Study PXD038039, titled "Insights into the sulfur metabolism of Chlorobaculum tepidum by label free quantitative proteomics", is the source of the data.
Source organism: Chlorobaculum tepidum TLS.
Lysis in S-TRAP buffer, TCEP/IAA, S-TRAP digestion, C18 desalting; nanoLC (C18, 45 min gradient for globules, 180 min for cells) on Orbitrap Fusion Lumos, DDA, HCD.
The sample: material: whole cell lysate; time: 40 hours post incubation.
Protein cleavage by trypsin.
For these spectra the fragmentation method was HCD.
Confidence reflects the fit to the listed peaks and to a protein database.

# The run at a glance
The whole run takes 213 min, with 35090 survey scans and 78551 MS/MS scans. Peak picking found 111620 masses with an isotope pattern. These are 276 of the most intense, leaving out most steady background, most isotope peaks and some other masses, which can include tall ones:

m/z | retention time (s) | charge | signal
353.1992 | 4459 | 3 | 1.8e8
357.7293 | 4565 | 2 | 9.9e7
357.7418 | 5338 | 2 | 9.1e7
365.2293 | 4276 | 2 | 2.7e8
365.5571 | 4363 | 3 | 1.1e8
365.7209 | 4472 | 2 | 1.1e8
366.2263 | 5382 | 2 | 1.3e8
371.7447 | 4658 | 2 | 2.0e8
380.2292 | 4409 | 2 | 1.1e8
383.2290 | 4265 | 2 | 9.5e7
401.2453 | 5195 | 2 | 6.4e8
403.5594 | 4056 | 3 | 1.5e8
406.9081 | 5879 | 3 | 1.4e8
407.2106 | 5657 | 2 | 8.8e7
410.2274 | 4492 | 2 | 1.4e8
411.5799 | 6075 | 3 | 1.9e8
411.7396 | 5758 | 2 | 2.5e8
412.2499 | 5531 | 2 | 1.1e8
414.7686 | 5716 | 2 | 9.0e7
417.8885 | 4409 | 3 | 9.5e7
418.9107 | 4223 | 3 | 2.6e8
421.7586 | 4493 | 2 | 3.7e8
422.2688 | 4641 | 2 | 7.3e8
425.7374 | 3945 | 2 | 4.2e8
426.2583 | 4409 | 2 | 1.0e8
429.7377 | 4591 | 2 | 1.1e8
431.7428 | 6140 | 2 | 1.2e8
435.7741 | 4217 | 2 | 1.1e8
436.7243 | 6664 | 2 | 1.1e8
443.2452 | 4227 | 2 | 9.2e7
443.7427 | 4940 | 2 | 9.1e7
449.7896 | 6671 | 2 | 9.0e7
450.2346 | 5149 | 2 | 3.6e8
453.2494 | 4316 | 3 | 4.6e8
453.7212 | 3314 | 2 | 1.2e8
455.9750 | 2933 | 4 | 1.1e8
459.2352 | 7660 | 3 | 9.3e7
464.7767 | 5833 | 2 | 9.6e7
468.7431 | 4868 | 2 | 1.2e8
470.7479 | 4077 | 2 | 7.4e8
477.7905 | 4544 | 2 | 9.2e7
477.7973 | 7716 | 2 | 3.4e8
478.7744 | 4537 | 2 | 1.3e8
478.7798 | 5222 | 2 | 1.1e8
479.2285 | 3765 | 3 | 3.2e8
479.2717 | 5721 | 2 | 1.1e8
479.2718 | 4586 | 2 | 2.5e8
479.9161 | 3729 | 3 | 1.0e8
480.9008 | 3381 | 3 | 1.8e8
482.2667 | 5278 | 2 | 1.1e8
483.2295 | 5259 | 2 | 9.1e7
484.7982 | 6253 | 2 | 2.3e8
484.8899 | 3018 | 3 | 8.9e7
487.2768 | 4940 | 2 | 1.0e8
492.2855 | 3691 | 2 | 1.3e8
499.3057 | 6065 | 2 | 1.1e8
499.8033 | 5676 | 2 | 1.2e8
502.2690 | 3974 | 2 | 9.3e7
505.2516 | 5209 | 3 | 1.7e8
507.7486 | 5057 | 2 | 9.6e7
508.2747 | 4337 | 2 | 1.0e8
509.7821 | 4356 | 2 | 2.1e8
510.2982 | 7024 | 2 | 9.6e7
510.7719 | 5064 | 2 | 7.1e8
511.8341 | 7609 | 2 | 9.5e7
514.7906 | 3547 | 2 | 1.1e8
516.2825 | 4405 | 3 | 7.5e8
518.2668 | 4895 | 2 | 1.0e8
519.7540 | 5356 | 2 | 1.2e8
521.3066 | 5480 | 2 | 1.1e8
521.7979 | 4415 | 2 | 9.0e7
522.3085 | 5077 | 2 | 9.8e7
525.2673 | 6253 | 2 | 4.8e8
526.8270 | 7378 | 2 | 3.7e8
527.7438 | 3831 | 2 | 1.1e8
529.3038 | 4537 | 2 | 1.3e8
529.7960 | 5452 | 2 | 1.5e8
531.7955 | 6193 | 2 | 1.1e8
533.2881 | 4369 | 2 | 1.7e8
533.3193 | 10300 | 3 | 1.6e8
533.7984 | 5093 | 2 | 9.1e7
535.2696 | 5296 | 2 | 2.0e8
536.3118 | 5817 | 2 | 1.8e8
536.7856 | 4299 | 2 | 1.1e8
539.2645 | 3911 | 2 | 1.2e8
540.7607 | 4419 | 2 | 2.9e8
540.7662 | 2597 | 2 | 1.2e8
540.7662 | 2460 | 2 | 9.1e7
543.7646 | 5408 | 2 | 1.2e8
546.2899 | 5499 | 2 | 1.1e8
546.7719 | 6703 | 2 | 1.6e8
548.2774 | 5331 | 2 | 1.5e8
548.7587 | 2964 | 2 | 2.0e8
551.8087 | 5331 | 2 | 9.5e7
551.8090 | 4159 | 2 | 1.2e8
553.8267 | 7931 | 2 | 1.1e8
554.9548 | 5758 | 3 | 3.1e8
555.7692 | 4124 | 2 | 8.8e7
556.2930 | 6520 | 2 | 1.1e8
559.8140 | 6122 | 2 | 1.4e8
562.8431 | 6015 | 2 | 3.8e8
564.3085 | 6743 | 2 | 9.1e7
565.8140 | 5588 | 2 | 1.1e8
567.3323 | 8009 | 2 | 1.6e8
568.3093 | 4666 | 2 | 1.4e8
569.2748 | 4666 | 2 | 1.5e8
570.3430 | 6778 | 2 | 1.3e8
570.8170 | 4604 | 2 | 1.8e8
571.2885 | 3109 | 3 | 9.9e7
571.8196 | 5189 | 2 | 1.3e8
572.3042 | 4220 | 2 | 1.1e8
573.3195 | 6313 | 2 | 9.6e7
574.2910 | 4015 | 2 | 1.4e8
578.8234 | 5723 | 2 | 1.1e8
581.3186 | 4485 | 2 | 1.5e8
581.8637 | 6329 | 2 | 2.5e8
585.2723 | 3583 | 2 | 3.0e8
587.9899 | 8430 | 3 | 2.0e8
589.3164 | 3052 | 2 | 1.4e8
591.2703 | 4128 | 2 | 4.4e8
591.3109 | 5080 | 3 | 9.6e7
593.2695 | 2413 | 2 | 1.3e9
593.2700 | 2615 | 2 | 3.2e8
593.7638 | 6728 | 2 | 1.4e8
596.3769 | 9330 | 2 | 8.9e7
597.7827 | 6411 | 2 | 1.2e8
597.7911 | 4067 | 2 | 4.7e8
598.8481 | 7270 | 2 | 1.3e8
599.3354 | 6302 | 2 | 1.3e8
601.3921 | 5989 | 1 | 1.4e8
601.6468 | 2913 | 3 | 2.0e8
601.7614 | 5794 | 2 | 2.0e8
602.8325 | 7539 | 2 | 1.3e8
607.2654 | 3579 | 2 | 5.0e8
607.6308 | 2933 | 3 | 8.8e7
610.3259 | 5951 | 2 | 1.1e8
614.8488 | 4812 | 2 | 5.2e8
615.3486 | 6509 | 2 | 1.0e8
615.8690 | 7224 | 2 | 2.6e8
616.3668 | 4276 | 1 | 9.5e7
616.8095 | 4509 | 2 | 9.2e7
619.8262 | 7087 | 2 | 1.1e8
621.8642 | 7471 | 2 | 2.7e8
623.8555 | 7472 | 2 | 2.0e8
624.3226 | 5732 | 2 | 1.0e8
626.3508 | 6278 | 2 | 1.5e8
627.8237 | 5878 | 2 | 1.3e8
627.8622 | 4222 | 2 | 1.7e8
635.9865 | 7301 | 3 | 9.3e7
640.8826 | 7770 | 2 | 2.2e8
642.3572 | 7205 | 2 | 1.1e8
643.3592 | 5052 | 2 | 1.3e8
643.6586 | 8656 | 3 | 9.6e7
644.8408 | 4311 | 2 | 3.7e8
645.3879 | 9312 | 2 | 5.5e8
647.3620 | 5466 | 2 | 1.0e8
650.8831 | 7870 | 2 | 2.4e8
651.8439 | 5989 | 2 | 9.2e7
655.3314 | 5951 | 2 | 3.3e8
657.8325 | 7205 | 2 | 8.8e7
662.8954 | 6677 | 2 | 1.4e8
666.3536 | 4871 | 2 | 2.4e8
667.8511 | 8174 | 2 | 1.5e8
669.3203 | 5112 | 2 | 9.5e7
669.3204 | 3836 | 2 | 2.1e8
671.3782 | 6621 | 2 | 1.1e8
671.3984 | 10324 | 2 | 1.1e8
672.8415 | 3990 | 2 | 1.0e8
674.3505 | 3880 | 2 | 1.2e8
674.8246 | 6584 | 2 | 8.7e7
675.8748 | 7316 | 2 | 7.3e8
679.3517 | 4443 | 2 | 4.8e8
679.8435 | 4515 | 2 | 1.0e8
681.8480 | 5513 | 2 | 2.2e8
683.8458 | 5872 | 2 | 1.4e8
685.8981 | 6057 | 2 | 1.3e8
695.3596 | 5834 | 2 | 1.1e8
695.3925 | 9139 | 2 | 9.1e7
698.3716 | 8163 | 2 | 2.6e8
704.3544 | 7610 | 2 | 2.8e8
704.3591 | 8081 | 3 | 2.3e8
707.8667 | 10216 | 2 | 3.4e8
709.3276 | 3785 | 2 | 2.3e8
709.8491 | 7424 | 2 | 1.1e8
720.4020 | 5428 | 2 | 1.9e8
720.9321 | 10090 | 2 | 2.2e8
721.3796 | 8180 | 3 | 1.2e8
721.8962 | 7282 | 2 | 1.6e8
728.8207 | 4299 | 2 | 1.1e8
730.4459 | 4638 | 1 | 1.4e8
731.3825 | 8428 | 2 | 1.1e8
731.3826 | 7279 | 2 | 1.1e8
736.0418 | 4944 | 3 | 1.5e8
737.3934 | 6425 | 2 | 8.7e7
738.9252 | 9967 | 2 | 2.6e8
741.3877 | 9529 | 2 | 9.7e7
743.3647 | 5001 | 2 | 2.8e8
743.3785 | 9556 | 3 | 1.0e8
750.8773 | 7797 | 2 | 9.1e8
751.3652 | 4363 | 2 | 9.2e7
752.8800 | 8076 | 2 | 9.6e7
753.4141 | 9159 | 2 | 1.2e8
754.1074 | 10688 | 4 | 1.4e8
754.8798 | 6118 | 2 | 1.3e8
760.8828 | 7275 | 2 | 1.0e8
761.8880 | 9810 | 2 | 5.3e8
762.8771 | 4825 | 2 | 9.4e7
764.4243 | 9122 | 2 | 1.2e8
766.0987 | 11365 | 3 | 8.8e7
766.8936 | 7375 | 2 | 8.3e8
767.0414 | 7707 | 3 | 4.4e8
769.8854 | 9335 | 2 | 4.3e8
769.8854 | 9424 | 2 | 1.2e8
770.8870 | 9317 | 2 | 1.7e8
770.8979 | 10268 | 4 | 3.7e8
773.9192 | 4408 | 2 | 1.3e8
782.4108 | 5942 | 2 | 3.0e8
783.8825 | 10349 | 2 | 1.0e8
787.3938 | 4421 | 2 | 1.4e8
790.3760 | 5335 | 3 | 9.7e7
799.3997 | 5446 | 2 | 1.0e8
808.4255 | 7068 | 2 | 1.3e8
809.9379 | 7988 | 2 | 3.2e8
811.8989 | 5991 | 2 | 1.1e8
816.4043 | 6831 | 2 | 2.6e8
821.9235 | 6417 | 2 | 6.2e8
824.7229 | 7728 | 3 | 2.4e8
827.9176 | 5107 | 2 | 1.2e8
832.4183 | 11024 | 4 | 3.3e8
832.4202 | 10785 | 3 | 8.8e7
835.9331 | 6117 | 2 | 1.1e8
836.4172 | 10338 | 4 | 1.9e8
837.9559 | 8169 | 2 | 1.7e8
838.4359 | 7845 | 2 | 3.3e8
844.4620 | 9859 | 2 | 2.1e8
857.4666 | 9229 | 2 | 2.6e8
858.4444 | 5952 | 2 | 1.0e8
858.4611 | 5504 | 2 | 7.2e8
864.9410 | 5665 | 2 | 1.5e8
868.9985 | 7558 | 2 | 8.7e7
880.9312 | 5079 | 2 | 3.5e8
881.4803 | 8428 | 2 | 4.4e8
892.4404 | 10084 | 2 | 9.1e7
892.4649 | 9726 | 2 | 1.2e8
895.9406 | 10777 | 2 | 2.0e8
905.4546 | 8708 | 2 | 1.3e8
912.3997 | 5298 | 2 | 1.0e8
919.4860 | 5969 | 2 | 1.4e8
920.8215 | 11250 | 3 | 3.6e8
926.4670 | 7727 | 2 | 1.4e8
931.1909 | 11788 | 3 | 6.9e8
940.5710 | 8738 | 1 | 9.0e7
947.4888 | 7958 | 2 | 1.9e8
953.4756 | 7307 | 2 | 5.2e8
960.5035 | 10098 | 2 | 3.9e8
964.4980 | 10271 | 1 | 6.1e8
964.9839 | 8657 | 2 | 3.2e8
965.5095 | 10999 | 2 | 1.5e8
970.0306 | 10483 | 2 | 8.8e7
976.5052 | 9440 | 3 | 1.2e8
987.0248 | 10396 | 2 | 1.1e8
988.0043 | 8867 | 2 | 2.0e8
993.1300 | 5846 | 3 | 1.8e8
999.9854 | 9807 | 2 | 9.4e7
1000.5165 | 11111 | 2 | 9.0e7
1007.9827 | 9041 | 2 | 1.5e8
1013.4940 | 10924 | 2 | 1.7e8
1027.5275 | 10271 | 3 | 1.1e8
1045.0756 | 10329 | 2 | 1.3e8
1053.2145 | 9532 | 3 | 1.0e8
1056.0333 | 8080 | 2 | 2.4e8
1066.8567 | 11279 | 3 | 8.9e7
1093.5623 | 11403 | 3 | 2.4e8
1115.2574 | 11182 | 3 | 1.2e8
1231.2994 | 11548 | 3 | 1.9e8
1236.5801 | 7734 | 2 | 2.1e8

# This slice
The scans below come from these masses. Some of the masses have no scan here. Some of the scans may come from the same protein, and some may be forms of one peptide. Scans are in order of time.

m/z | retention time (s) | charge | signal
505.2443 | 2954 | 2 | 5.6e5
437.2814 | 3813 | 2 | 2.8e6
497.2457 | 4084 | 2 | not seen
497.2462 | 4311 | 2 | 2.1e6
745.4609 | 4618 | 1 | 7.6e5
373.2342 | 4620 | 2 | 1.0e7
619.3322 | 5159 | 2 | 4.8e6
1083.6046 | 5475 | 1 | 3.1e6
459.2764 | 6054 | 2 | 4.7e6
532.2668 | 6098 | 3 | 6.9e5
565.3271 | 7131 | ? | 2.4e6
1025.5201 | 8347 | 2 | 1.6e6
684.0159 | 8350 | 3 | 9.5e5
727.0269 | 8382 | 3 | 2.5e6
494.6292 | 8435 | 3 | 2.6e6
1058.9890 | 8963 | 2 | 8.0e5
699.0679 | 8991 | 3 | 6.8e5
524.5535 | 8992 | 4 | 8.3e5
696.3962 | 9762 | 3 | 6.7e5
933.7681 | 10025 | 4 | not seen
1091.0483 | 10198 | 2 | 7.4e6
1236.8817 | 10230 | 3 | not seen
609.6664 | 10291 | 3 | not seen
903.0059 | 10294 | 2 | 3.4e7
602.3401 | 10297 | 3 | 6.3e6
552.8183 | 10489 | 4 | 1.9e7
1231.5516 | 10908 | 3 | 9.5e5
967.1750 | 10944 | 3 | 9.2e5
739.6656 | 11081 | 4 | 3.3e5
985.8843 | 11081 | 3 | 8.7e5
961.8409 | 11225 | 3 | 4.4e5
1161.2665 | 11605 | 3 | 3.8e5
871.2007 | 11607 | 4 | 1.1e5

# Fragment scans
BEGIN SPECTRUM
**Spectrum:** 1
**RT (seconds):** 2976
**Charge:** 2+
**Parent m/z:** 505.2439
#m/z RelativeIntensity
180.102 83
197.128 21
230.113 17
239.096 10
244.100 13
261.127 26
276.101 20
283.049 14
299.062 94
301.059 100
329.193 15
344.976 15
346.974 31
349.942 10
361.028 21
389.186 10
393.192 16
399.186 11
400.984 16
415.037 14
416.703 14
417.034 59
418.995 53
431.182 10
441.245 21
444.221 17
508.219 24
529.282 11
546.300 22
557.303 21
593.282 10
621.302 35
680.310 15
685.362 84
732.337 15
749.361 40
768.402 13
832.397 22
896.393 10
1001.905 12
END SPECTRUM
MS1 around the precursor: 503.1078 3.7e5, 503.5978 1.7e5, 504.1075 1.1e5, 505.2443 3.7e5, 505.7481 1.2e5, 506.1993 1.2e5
Assignments: 393.19 = y3+, 508.22 = y4+, 621.30 = y5+, 749.36 = y6+, 896.39 = y7+, 261.13 = b2+, 389.19 = b3+, 329.19 = y3-CH4SO+, 444.22 = y4-CH4SO+, 557.30 = y5-CH4SO+, 685.36 = y6-CH4SO+, 732.34 = y6-NH3+, 832.40 = y7-CH4SO+, 197.13 = b2-CH4SO+
Interpretation: IM(ox)QLDAM(ox)R (0.99)
From: Ribulose-phosphate 3-epimerase (rpe, Q8KBW2)

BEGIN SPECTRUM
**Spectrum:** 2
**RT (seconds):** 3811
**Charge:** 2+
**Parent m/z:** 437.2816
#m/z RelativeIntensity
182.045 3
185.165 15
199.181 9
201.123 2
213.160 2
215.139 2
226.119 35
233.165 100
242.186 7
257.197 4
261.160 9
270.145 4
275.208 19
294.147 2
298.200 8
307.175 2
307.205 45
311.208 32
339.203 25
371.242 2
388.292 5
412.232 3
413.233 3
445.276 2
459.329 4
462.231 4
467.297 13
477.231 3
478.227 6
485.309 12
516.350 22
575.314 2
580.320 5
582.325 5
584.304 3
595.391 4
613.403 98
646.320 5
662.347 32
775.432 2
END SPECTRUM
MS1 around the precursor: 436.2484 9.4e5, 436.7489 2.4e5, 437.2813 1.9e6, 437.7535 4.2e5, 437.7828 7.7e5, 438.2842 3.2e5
Assignments: 275.21 = y2+, 388.29 = y3+, 459.33 = y4+, 516.35 = y5+, 613.40 = y6+, 307.21 = y6++, 261.16 = b2+, 257.20 = y2-H2O+, 233.17 = a2+, 226.12 = int. PGA, 242.19 = int. IK, 339.20 = int. IPGA, 467.30 = int. PGAIK
Interpretation: FIPGAIKK (0.99)
From: Ribulose-phosphate 3-epimerase (rpe, Q8KBW2)

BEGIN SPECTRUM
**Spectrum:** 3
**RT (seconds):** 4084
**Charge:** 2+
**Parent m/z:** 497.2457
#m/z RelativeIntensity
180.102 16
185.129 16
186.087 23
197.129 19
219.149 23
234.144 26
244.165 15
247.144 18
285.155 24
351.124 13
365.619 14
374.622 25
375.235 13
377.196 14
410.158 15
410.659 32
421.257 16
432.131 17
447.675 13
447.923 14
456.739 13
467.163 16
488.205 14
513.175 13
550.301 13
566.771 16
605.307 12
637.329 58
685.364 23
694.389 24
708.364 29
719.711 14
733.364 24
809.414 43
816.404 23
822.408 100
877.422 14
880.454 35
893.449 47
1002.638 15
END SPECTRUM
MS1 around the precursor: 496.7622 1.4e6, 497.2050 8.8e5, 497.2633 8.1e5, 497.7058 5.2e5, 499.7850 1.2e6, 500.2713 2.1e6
Compared with scan 1, the neutral mass is about 16.00 Da lighter. Shifted by that mass: that scan's y3+ to 377.20, y5+ to 605.31, y6+ to 733.36.
Assignments: 377.20 = y3+, 605.31 = y5+, 733.36 = y6+, 816.40 = y7-CH4SO+, 197.13 = b2-CH4SO+
Interpretation: IM(ox)QLDAMR (0.90)
From: Ribulose-phosphate 3-epimerase (rpe, Q8KBW2)
Further peaks fit a co-eluting peptide: VANASEVFR/2 at m/z 496.76, with 285.16 = b3+, 421.26 = y3+, 550.30 = y4+, 637.33 = y5+, 708.36 = y6+, 822.41 = y7+, 893.45 = y8+

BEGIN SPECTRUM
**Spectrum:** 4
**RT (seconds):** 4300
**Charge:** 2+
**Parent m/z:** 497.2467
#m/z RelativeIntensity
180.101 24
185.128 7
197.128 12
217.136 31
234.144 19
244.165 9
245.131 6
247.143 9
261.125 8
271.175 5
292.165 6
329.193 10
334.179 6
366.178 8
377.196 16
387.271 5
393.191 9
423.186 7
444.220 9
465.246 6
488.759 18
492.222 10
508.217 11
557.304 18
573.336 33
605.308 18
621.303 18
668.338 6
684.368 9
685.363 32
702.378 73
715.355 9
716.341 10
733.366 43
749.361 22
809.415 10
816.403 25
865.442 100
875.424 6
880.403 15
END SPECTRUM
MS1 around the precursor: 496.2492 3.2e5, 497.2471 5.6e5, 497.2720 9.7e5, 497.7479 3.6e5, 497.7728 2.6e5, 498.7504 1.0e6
The same precursor as scan 3, but 4 min later. Recurring here: that scan's y3+, y5+ and y6+.
Assignments: 377.20 = y3+, 492.22 = y4+, 605.31 = y5+, 733.37 = y6+, 880.40 = y7+, 261.13 = b2+, 715.36 = y6-H2O+, 716.34 = y6-NH3+, 816.40 = y7-CH4SO+, 197.13 = b2-CH4SO+, 465.25 = precursor-CH4SO++
Interpretation: IM(ox)QLDAMR (0.99)
From: Ribulose-phosphate 3-epimerase (rpe, Q8KBW2)

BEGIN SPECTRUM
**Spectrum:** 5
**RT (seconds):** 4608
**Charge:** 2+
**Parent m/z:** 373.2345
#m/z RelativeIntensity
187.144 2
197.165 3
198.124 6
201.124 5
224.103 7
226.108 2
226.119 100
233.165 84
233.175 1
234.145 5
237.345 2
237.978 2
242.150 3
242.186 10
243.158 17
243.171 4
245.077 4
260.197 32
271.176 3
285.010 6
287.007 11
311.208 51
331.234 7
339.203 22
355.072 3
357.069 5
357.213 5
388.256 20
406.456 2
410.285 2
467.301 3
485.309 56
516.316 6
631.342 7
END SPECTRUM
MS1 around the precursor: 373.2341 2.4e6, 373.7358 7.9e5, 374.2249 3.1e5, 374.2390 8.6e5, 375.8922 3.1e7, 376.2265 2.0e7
Relative to scan 2, this peptide measures about 128.09 Da lighter. Shifted by that mass, divided by the ion's charge: that scan's y3+ to 260.20 (y2+ here), y4+ to 331.23 (y3+ here), y5+ to 388.26 (y4+ here), y6+ to 485.31 (y5+ here), y6++ to 243.16 (y5++ here).
Assignments: 260.20 = y2+, 331.23 = y3+, 388.26 = y4+, 485.31 = y5+, 243.16 = y5++, 242.19 = y2-H2O+, 243.17 = y2-NH3+, 233.17 = a2+, 226.12 = int. PGA, 242.15 = int. GAI, 339.20 = int. IPGA
Interpretation: FIPGAIK (0.98)
From: Ribulose-phosphate 3-epimerase (rpe, Q8KBW2)

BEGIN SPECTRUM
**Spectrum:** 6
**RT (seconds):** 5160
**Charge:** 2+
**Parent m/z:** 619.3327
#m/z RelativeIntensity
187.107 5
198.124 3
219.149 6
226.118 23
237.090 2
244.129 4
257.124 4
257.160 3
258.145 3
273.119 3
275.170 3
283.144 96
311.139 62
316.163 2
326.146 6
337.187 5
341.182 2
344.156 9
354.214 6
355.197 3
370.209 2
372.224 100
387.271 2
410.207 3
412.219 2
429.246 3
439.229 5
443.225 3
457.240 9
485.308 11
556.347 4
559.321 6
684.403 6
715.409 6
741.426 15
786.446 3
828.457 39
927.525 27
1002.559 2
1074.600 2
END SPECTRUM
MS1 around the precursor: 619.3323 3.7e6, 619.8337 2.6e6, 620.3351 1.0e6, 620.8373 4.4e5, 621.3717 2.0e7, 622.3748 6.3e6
Assignments: 275.17 = y2+, 372.22 = y3+, 485.31 = y4+, 556.35 = y5+, 684.40 = y7+, 741.43 = y8+, 828.46 = y9+, 927.53 = y10+, 1074.60 = y11+, 311.14 = b2+, 410.21 = b3+, 257.16 = y2-H2O+, 258.15 = y2-NH3+, 354.21 = y3-H2O+, 355.20 = y3-NH3+, 283.14 = a2+, 187.11 = int. VS, 198.12 = int. PQ-CO, 226.12 = int. PQ, 244.13 = int. VSG, 257.12 = int. GGAA, 273.12 = int. SGGA
Interpretation: YFVSGGAALPQK (0.99)
From: Long-chain-fatty-acid--CoA ligase, putative (CT1156, Q8KD98)
Further peaks fit a co-eluting peptide: LM(ox)AHDENNEAGVGDLVR/3 at m/z 619.29, with 387.27 = y3+, 559.32 = y5+, 715.41 = y7+, 786.45 = y8+

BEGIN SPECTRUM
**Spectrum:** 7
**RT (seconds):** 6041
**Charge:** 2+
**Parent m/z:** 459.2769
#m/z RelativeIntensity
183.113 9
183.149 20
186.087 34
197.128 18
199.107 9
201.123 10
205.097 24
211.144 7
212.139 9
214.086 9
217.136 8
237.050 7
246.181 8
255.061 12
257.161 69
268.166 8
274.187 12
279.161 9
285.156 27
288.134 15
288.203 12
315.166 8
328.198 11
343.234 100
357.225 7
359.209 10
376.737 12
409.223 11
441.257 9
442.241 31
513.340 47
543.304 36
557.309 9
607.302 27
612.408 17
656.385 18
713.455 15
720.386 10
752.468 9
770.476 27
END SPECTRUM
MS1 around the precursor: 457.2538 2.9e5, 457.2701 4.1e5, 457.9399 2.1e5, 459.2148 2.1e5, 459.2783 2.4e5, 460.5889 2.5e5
Assignments: 246.18 = y2+, 343.23 = y3+, 513.34 = y5+, 612.41 = y6+, 713.46 = y7+, 770.48 = y8+, 205.10 = b2+, 752.47 = y8-H2O+, 376.74 = y8-H2O++, 288.13 = b3-H2O+, 557.31 = b6-H2O+, 268.17 = int. GLP, 315.17 = int. GTVG
Interpretation: FGTVGLPVK (0.99)
From: Long-chain-fatty-acid--CoA ligase, putative (CT1156, Q8KD98)

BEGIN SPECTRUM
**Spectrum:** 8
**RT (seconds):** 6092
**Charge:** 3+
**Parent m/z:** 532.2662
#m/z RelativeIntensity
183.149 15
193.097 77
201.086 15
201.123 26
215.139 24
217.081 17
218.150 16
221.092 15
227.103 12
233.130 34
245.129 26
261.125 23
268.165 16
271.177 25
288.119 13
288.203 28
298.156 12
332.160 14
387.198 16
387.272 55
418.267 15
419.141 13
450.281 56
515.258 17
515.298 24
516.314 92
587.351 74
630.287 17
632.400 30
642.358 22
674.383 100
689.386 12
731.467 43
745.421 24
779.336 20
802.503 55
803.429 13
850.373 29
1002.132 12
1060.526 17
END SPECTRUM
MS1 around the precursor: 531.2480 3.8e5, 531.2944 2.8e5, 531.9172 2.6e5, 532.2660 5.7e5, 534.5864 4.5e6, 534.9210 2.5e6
Assignments: 288.20 = y2+, 387.27 = y3+, 516.31 = y4+, 587.35 = y5+, 674.38 = y6+, 745.42 = y7+, 1060.53 = y10+, 221.09 = b2+, 779.34 = b6+, 850.37 = b7+, 271.18 = y2-NH3+, 193.10 = a2+, 201.09 = int. EA, 288.12 = int. SAE
Interpretation: GYWKDEAASAEVLR (0.99)
From: Long-chain-fatty-acid--CoA ligase, putative (CT1156, Q8KD98)

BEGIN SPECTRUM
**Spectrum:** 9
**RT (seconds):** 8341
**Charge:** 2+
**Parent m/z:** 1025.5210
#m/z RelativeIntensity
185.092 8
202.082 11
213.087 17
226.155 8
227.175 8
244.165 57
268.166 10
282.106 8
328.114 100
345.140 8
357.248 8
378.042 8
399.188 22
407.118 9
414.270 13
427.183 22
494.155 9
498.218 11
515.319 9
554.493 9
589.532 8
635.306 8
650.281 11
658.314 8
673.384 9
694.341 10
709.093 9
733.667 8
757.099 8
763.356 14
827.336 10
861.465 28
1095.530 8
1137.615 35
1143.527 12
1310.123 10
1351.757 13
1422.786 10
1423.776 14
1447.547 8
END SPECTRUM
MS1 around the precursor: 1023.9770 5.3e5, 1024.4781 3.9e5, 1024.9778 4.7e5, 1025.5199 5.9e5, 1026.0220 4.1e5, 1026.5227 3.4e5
Assignments: 244.17 = y2+, 357.25 = y3+, 414.27 = y4+, 515.32 = y5+, 673.38 = y7+, 861.47 = y9+, 1137.62 = y11+, 1351.76 = y13+, 1422.79 = y14+, 202.08 = b2+, 226.16 = y2-H2O+, 282.11 = b3-NH3+, 268.17 = int. GLP, 328.11 = int. PDD, 427.18 = int. PDDV, 498.22 = int. PDDVA
Interpretation: SNPDDVATLIYTSGTTGLPK (0.99)
From: Long-chain-fatty-acid--CoA ligase, putative (CT1156, Q8KD98)

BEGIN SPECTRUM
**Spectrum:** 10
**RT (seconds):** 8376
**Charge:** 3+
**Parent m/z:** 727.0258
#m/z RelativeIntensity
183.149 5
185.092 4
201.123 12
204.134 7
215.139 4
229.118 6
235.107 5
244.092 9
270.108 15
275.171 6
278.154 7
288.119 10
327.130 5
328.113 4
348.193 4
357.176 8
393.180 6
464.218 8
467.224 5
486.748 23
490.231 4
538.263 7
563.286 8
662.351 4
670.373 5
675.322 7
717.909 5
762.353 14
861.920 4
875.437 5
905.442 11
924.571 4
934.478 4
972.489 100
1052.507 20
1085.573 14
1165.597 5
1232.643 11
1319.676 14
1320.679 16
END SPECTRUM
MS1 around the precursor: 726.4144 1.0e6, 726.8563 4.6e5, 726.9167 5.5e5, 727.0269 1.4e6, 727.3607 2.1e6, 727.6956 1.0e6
Assignments: 467.22 = y3+, 538.26 = y4+, 675.32 = y5+, 762.35 = y6+, 875.44 = y7+, 972.49 = y8+, 486.75 = y8++, 1085.57 = y9+, 1232.64 = y10+, 1319.68 = y11+, 229.12 = b2+, 357.18 = b3+, 201.12 = a2+, 235.11 = int. SF, 244.09 = int. DQ, 348.19 = int. LSF, 1320.68 = y11+ iso1
Interpretation: IDQTDSSLSFLPLSHAYER (0.99)
From: Long-chain-fatty-acid--CoA ligase, putative (CT1156, Q8KD98)
Further peaks fit a co-eluting peptide: GTEIFNEVVADMK/2 at m/z 726.86, with 278.15 = y2+, 288.12 = b3+, 393.18 = y3+, 464.22 = y4+, 563.29 = y5+, 662.35 = y6+, 905.44 = y8+, 1052.51 = y9+, 1165.60 = y10+

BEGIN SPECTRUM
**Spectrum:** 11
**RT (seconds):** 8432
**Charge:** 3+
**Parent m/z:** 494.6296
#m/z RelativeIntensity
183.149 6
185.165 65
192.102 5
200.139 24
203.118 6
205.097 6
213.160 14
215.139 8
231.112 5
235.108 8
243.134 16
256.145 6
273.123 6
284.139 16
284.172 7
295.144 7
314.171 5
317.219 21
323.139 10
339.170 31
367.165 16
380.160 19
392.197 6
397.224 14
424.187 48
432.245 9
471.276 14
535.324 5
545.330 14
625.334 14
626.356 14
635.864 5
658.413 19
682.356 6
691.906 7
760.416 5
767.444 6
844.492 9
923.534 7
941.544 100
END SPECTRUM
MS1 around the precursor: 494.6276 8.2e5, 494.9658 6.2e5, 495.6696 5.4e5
Assignments: 317.22 = y3+, 432.25 = y4+, 545.33 = y5+, 658.41 = y6+, 844.49 = y7+, 941.54 = y8+, 471.28 = y8++, 535.32 = y9++, 691.91 = y12++, 213.16 = b2+, 923.53 = y8-H2O+, 626.36 = y11-H2O++, 185.17 = a2+, 200.14 = int. AK, 215.14 = int. LE-CO, 243.13 = int. LE, 256.15 = int. PW-CO, 284.14 = int. PW, 314.17 = int. LEA, 397.22 = int. PWL, 625.33 = int. PWLLD, 682.36 = int. PWLLDG
Interpretation: VLEAKPWLLDGIK (0.99)
From: Long-chain-fatty-acid--CoA ligase, putative (CT1156, Q8KD98)

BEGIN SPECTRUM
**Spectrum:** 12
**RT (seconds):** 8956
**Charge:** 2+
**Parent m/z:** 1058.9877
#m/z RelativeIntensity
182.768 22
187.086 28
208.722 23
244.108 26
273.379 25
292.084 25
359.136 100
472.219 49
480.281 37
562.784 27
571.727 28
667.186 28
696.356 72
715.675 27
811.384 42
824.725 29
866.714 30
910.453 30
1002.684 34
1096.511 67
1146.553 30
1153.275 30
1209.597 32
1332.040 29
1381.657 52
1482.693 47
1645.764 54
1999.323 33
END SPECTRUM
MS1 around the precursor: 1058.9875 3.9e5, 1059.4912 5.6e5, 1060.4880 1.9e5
Assignments: 480.28 = y4+, 696.36 = y6+, 811.38 = y7+, 910.45 = y8+, 1096.51 = y10+, 1209.60 = y11+, 1381.66 = y13+, 1482.69 = y14+, 1645.76 = y15+, 359.14 = b3+, 472.22 = b4+, 244.11 = int. GW
Interpretation: DGWLYTGDIGEVDSEGYLK (0.99)
From: Long-chain-fatty-acid--CoA ligase, putative (CT1156, Q8KD98)

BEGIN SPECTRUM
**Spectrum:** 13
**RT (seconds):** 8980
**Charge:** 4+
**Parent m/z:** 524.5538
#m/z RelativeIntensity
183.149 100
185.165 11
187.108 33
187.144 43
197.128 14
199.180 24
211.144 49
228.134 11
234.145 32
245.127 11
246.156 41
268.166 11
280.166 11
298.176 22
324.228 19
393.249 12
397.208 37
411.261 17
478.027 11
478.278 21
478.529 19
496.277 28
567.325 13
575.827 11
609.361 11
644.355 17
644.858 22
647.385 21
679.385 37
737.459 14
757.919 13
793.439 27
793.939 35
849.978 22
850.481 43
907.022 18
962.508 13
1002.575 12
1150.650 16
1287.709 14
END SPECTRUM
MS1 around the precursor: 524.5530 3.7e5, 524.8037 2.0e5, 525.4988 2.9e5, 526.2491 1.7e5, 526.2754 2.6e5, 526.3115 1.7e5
Assignments: 234.15 = y2+, 397.21 = y3+, 496.28 = y4+, 609.36 = y5+, 737.46 = y6+, 1150.65 = y10+, 575.83 = y10++, 1287.71 = y11+, 644.36 = y11++, 757.92 = y13++, 793.44 = y14++, 849.98 = y15++, 478.03 = y17++++, 187.11 = b2+, 280.17 = int. SPL-H2O, 298.18 = int. SPL, 324.23 = int. PLL, 411.26 = int. SPLL, 478.28 = y17++++ iso1, 478.53 = y17++++ iso2, 644.86 = y11++ iso1, 793.94 = y14++ iso1, 850.48 = y15++ iso1
Interpretation: VSPLLAVQHNLADKLVYSK (0.99)
From: Long-chain-fatty-acid--CoA ligase, putative (CT1156, Q8KD98)

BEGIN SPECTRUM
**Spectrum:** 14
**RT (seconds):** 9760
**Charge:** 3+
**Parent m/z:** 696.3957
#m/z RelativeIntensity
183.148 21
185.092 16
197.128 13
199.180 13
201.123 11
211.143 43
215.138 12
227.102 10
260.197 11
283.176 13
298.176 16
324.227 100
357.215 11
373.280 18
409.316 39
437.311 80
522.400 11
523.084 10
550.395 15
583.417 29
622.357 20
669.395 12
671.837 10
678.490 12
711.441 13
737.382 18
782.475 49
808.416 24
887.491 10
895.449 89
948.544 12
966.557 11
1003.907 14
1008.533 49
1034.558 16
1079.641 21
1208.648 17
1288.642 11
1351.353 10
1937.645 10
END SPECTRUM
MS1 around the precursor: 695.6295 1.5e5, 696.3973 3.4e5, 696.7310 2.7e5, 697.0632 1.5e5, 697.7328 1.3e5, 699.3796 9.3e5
Assignments: 260.20 = y2+, 622.36 = y5+, 737.38 = y6+, 808.42 = y7+, 895.45 = y8+, 1008.53 = y9+, 1208.65 = y11+, 283.18 = b3+, 711.44 = b7+, 782.48 = b8+, 966.56 = b10+, 1079.64 = b11+, 357.22 = y3-NH3+, 948.54 = b10-H2O+, 298.18 = int. PSI
Interpretation: PGKTTLLAPSILSADFTNLK (0.99)
From: Ribulose-phosphate 3-epimerase (rpe, Q8KBW2)

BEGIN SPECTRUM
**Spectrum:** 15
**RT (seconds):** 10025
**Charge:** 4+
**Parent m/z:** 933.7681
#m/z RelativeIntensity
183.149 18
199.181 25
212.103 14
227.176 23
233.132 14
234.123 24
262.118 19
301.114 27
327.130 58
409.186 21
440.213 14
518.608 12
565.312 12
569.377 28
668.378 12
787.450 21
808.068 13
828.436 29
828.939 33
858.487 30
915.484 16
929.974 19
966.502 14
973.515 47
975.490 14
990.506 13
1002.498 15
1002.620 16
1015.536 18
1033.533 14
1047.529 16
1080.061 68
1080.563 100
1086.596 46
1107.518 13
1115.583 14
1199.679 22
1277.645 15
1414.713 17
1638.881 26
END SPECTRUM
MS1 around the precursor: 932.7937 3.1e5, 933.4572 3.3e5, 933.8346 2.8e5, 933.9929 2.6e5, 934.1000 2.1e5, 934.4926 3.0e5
Assignments: none made
Interpretation: unidentified
Part of the spectrum fits: TRPELAM(ox)VDSDKGITNLHVPNDIIIDASMPVVVR/4 at m/z 933.74, with 569.38 = y5+, 787.45 = y7+, 858.49 = y8+, 973.52 = y9+, 1086.60 = y10+, 1199.68 = y11+, 1638.88 = y15+

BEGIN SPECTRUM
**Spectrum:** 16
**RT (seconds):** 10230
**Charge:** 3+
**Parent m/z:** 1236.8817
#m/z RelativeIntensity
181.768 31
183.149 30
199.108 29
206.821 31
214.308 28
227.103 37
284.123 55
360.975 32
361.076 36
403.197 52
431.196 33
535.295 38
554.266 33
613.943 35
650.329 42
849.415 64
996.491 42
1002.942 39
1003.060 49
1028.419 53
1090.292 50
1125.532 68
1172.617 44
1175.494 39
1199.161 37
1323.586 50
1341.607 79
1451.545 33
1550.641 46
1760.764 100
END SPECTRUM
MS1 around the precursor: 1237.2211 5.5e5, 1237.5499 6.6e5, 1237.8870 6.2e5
Assignments: 1028.42 = y8+, 1175.49 = y9+, 1451.55 = y11+, 535.30 = b5+, 650.33 = b6+, 849.42 = b8+, 996.49 = b9+, 1125.53 = b10+, 1341.61 = b12+, 1760.76 = y14-CH4SO+, 554.27 = b10-H2O++, 1323.59 = b12-H2O+, 199.11 = int. EP-CO, 227.10 = int. EP, 284.12 = int. PEG, 431.20 = int. PEGF
Interpretation: HVNAIDAQFESEPEGFLPIYEM(ox)FSYSEEEER (0.90)
From: YecA family protein (CT1066, Q8KDI4)

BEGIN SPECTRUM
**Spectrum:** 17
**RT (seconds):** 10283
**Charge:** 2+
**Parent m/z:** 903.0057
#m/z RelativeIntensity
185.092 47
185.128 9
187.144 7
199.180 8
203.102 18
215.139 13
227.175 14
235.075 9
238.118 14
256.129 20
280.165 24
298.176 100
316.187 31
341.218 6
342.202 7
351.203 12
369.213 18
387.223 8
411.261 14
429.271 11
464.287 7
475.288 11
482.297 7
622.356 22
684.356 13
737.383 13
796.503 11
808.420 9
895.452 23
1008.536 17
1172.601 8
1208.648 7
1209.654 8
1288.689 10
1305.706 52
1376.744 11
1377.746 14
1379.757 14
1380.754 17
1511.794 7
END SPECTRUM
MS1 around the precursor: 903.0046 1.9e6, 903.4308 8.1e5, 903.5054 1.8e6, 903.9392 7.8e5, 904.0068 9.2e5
Against scan 14, the neutral mass is about 282.17 Da lighter. Recurring here: that scan's y5+, y6+, y7+, y8+, y9+ and y11+. Shifted by that mass: scan 14's b7+ to 429.27 (b4+ here).
Assignments: 475.29 = y4+, 622.36 = y5+, 737.38 = y6+, 808.42 = y7+, 895.45 = y8+, 1008.54 = y9+, 1208.65 = y11+, 1305.71 = y12+, 1376.74 = y13+, 203.10 = b2+, 316.19 = b3+, 429.27 = b4+, 1288.69 = y12-NH3+, 185.09 = b2-H2O+, 298.18 = b3-H2O+, 411.26 = b4-H2O+, 482.30 = b5-H2O+, 185.13 = int. LA, 187.14 = int. TL-CO, 199.18 = int. LL-CO, 215.14 = int. TL, 227.18 = int. LL, 238.12 = int. APS-H2O, 256.13 = int. APS, 369.21 = int. LAPS, 1209.65 = y11+ iso1, 1377.75 = y13+ iso1
Interpretation: TTLLAPSILSADFTNLK (0.99)
From: Ribulose-phosphate 3-epimerase (rpe, Q8KBW2)

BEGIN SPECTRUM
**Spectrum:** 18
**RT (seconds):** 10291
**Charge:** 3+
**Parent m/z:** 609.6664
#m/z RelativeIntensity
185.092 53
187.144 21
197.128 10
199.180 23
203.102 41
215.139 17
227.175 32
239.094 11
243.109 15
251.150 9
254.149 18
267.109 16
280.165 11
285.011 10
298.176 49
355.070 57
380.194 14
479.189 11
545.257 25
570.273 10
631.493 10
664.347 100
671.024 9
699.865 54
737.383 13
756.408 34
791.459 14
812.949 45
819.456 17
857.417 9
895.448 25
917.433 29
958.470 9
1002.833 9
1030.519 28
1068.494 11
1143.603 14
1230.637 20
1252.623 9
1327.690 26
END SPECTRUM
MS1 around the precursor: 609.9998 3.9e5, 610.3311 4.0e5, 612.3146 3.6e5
Compared with scan 17, the neutral mass is about 21.98 Da heavier. Shared peaks include that scan's b2+. Moved by the same mass: that scan's y8+ to 917.43, y9+ to 1030.52, y11+ to 1230.64, y12+ to 1327.69.
Assignments: 917.43 = y8+, 1030.52 = y9+, 1143.60 = y10+, 1230.64 = y11+, 1327.69 = y12+, 664.35 = y12++, 699.87 = y13++, 756.41 = y14++, 812.95 = y15++, 203.10 = b2+, 185.09 = b2-H2O+, 298.18 = b3-H2O+, 187.14 = int. TL-CO, 197.13 = int. TL-H2O, 199.18 = int. LL-CO, 215.14 = int. TL, 227.18 = int. LL
Interpretation: TTLLAPSILSADFTNLK + a sodium ion in place of a proton (+21.982 Da) (site open) (0.90)
From: Ribulose-phosphate 3-epimerase (rpe, Q8KBW2)

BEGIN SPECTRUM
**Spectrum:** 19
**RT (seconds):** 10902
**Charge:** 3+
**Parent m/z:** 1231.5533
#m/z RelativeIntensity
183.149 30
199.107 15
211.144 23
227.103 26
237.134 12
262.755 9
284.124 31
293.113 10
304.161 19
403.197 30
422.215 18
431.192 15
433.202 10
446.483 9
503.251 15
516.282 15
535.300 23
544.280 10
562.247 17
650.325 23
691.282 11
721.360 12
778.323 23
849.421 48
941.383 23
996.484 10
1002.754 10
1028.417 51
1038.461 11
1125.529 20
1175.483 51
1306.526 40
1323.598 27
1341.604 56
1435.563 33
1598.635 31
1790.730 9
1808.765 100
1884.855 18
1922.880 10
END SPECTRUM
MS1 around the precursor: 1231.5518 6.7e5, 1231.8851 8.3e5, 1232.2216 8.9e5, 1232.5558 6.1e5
Against scan 16, this peptide measures about 15.99 Da lighter. The peaks in common include that scan's b5+, b6+, b8+, b9+, b10+, b12+, y8+ and y9+. Shifted by that mass: that scan's y11+ to 1435.56.
Assignments: 304.16 = y2+, 433.20 = y3+, 562.25 = y4+, 691.28 = y5+, 778.32 = y6+, 941.38 = y7+, 1028.42 = y8+, 1175.48 = y9+, 1306.53 = y10+, 1435.56 = y11+, 1598.64 = y12+, 1808.77 = y14+, 237.13 = b2+, 422.22 = b4+, 535.30 = b5+, 650.33 = b6+, 721.36 = b7+, 849.42 = b8+, 996.48 = b9+, 1125.53 = b10+, 1341.60 = b12+, 1884.86 = b17+, 1323.60 = b12-H2O+, 183.15 = int. LP-CO, 199.11 = int. EP-CO, 211.14 = int. LP, 227.10 = int. EP, 284.12 = int. PEG, 293.11 = int. YE, 431.19 = int. PEGF, 503.25 = int. PIYE, 544.28 = int. PEGFL
Interpretation: HVNAIDAQFESEPEGFLPIYEMFSYSEEEER (0.99)
From: YecA family protein (CT1066, Q8KDI4)

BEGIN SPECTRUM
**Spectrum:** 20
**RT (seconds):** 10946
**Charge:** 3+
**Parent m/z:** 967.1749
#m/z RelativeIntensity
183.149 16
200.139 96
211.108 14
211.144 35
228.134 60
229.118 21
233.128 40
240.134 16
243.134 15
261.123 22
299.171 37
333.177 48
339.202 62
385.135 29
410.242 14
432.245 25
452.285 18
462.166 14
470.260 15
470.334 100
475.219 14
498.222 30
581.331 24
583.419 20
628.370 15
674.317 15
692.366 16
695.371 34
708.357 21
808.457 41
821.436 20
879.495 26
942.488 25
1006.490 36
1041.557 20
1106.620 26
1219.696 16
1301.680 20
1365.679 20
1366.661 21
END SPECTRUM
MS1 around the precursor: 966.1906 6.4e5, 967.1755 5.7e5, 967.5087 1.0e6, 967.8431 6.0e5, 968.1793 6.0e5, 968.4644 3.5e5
Assignments: 333.18 = y3+, 432.25 = y4+, 692.37 = y6+, 1006.49 = y9+, 1365.68 = y12+, 228.13 = b2+, 299.17 = b3+, 879.50 = b8+, 1106.62 = b10+, 1219.70 = b11+, 628.37 = y6-CH4SO+, 942.49 = y9-CH4SO+, 1041.56 = y10-CH4SO+, 1301.68 = y12-CH4SO+, 211.11 = b2-NH3+, 200.14 = a2+, 339.20 = int. PLQ, 410.24 = int. APLQ, 452.29 = int. PLQI, 462.17 = int. DQAM(ox), 470.26 = int. IENL, 475.22 = int. PYVD, 581.33 = int. PLQIE, 674.32 = int. PYVDQA, 695.37 = int. PLQIEN
Interpretation: NIAPLQIENLILDSPYVDQAM(ox)IVGEK (0.90)
From: Long-chain-fatty-acid--CoA ligase, putative (CT1156, Q8KD98)

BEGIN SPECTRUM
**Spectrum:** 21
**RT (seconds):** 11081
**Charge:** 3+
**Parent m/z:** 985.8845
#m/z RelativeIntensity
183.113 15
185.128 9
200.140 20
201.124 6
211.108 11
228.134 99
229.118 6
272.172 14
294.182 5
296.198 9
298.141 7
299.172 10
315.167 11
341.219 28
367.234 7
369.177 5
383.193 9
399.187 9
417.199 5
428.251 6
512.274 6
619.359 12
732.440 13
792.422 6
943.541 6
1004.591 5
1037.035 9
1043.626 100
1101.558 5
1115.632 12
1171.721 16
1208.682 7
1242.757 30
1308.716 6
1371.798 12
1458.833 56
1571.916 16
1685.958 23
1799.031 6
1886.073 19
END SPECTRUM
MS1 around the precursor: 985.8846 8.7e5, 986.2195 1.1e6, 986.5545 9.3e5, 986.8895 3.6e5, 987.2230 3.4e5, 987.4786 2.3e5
Assignments: 272.17 = y2+, 619.36 = y5+, 732.44 = y6+, 1043.63 = y9+, 1171.72 = y10+, 1242.76 = y11+, 1371.80 = y12+, 1458.83 = y13+, 1571.92 = y14+, 1685.96 = y15+, 1799.03 = y16+, 1886.07 = y17+, 943.54 = y17++, 228.13 = b2+, 341.22 = b3+, 211.11 = b2-NH3+, 200.14 = a2+, 183.11 = int. IS-H2O, 185.13 = int. LA, 201.12 = int. IS, 229.12 = int. VE, 299.17 = int. NLA, 315.17 = int. SLN, 417.20 = int. SVET, 428.25 = int. ISLN
Interpretation: INLAESVETISLNISEAKPTIIFTVPR (0.99)
From: Long-chain-fatty-acid--CoA ligase, putative (CT1156, Q8KD98)

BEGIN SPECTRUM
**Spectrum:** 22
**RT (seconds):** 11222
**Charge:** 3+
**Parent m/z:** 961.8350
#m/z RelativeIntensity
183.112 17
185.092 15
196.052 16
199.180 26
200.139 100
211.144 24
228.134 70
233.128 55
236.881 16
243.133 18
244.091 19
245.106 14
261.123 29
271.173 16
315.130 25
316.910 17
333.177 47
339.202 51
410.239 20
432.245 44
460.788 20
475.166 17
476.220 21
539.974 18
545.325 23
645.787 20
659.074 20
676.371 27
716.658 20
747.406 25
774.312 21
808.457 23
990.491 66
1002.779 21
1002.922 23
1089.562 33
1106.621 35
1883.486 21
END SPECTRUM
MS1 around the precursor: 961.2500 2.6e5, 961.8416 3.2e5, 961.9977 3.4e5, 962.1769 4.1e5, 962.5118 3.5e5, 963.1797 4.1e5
Relative to scan 20, this peptide measures about 16.02 Da lighter. Recurring here: that scan's b2+, b10+, y3+ and y4+. Shifted by that mass: scan 20's y9+ to 990.49.
Assignments: 333.18 = y3+, 432.25 = y4+, 545.33 = y5+, 676.37 = y6+, 747.41 = y7+, 990.49 = y9+, 1089.56 = y10+, 228.13 = b2+, 1106.62 = b10+, 200.14 = a2+, 271.17 = a3+, 185.09 = int. SP, 211.14 = int. PL, 233.13 = int. PY-CO, 243.13 = int. IE, 244.09 = int. EN, 261.12 = int. PY, 315.13 = int. DQA, 339.20 = int. PLQ, 410.24 = int. APLQ
Interpretation: NIAPLQIENLILDSPYVDQAMIVGEK (0.90)
From: Long-chain-fatty-acid--CoA ligase, putative (CT1156, Q8KD98)

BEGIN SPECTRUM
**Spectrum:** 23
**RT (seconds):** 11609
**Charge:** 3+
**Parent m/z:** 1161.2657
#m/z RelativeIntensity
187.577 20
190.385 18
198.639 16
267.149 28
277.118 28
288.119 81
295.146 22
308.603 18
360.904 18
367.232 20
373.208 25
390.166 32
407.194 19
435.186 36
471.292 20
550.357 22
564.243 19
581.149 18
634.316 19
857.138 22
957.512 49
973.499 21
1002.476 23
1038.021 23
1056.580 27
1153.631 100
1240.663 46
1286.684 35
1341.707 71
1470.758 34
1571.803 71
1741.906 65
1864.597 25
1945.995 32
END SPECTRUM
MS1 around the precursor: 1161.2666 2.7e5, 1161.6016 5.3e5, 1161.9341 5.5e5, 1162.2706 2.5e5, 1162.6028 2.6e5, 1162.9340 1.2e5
Assignments: 373.21 = y3+, 957.51 = y8+, 1056.58 = y9+, 1153.63 = y10+, 1240.66 = y11+, 1341.71 = y12+, 1470.76 = y13+, 1571.80 = y14+, 1741.91 = y16+, 1946.00 = y18+, 973.50 = y18++, 1038.02 = y19++, 1286.68 = y24++, 288.12 = b3+, 435.19 = b4+, 564.24 = b5-H2O+, 407.19 = a4+, 267.15 = int. FF-CO, 277.12 = int. EF, 295.15 = int. FF
Interpretation: TGEFFQSIGITILEGFGLTETSPVTNVNRPEK (0.90)
From: Long-chain-fatty-acid--CoA ligase, putative (CT1156, Q8KD98)

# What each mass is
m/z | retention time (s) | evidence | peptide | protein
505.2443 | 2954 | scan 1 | IM(ox)QLDAM(ox)R | rpe
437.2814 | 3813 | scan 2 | FIPGAIKK | rpe
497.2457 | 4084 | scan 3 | IM(ox)QLDAMR | rpe
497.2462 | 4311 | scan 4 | IM(ox)QLDAMR | rpe
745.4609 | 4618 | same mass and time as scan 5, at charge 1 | FIPGAIK | rpe
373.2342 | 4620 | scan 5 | FIPGAIK | rpe
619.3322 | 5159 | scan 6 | YFVSGGAALPQK | Long-chain-fatty-acid--CoA ligase, putative (Q8KD98)
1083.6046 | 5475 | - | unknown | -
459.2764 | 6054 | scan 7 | FGTVGLPVK | Long-chain-fatty-acid--CoA ligase, putative (Q8KD98)
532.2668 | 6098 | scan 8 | GYWKDEAASAEVLR | Long-chain-fatty-acid--CoA ligase, putative (Q8KD98)
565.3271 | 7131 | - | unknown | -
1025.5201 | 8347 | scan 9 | SNPDDVATLIYTSGTTGLPK | Long-chain-fatty-acid--CoA ligase, putative (Q8KD98)
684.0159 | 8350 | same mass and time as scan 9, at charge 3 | SNPDDVATLIYTSGTTGLPK | Long-chain-fatty-acid--CoA ligase, putative (Q8KD98)
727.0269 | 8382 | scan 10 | IDQTDSSLSFLPLSHAYER | Long-chain-fatty-acid--CoA ligase, putative (Q8KD98)
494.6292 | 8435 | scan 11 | VLEAKPWLLDGIK | Long-chain-fatty-acid--CoA ligase, putative (Q8KD98)
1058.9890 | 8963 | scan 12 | DGWLYTGDIGEVDSEGYLK | Long-chain-fatty-acid--CoA ligase, putative (Q8KD98)
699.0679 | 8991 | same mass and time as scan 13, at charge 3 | VSPLLAVQHNLADKLVYSK | Long-chain-fatty-acid--CoA ligase, putative (Q8KD98)
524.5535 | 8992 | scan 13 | VSPLLAVQHNLADKLVYSK | Long-chain-fatty-acid--CoA ligase, putative (Q8KD98)
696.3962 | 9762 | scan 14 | PGKTTLLAPSILSADFTNLK | rpe
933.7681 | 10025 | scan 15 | unknown | -
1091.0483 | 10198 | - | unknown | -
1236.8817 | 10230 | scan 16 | HVNAIDAQFESEPEGFLPIYEM(ox)FSYSEEEER | YecA family protein (Q8KDI4)
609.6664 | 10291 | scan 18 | TTLLAPSILSADFTNLK plus a sodium ion in place of a proton (+21.982 Da), site not determined | rpe
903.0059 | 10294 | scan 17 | TTLLAPSILSADFTNLK | rpe
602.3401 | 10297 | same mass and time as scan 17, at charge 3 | TTLLAPSILSADFTNLK | rpe
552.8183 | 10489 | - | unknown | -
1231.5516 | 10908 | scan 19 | HVNAIDAQFESEPEGFLPIYEMFSYSEEEER | YecA family protein (Q8KDI4)
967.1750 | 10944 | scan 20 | NIAPLQIENLILDSPYVDQAM(ox)IVGEK | Long-chain-fatty-acid--CoA ligase, putative (Q8KD98)
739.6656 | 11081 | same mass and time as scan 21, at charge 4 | INLAESVETISLNISEAKPTIIFTVPR | Long-chain-fatty-acid--CoA ligase, putative (Q8KD98)
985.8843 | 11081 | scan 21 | INLAESVETISLNISEAKPTIIFTVPR | Long-chain-fatty-acid--CoA ligase, putative (Q8KD98)
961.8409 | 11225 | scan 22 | NIAPLQIENLILDSPYVDQAMIVGEK | Long-chain-fatty-acid--CoA ligase, putative (Q8KD98)
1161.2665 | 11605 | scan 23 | TGEFFQSIGITILEGFGLTETSPVTNVNRPEK | Long-chain-fatty-acid--CoA ligase, putative (Q8KD98)
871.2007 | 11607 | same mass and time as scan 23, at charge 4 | TGEFFQSIGITILEGFGLTETSPVTNVNRPEK | Long-chain-fatty-acid--CoA ligase, putative (Q8KD98)

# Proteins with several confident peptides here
- Scans 1, 2, 3, 4, 5, 14, 17 and 18: 5 peptides of Ribulose-phosphate 3-epimerase (rpe, Q8KBW2). These scans cover residues 2-21 and 151-166 of its 220 residues.
- Scans 6, 7, 8, 9, 10, 11, 12, 13, 20, 21, 22 and 23: 11 peptides of Long-chain-fatty-acid--CoA ligase, putative (CT1156, Q8KD98). These scans cover residues 207-239, 261-279, 293-319, 362-380, 391-434, 437-445, 467-499 and 515-540 of its 649 residues.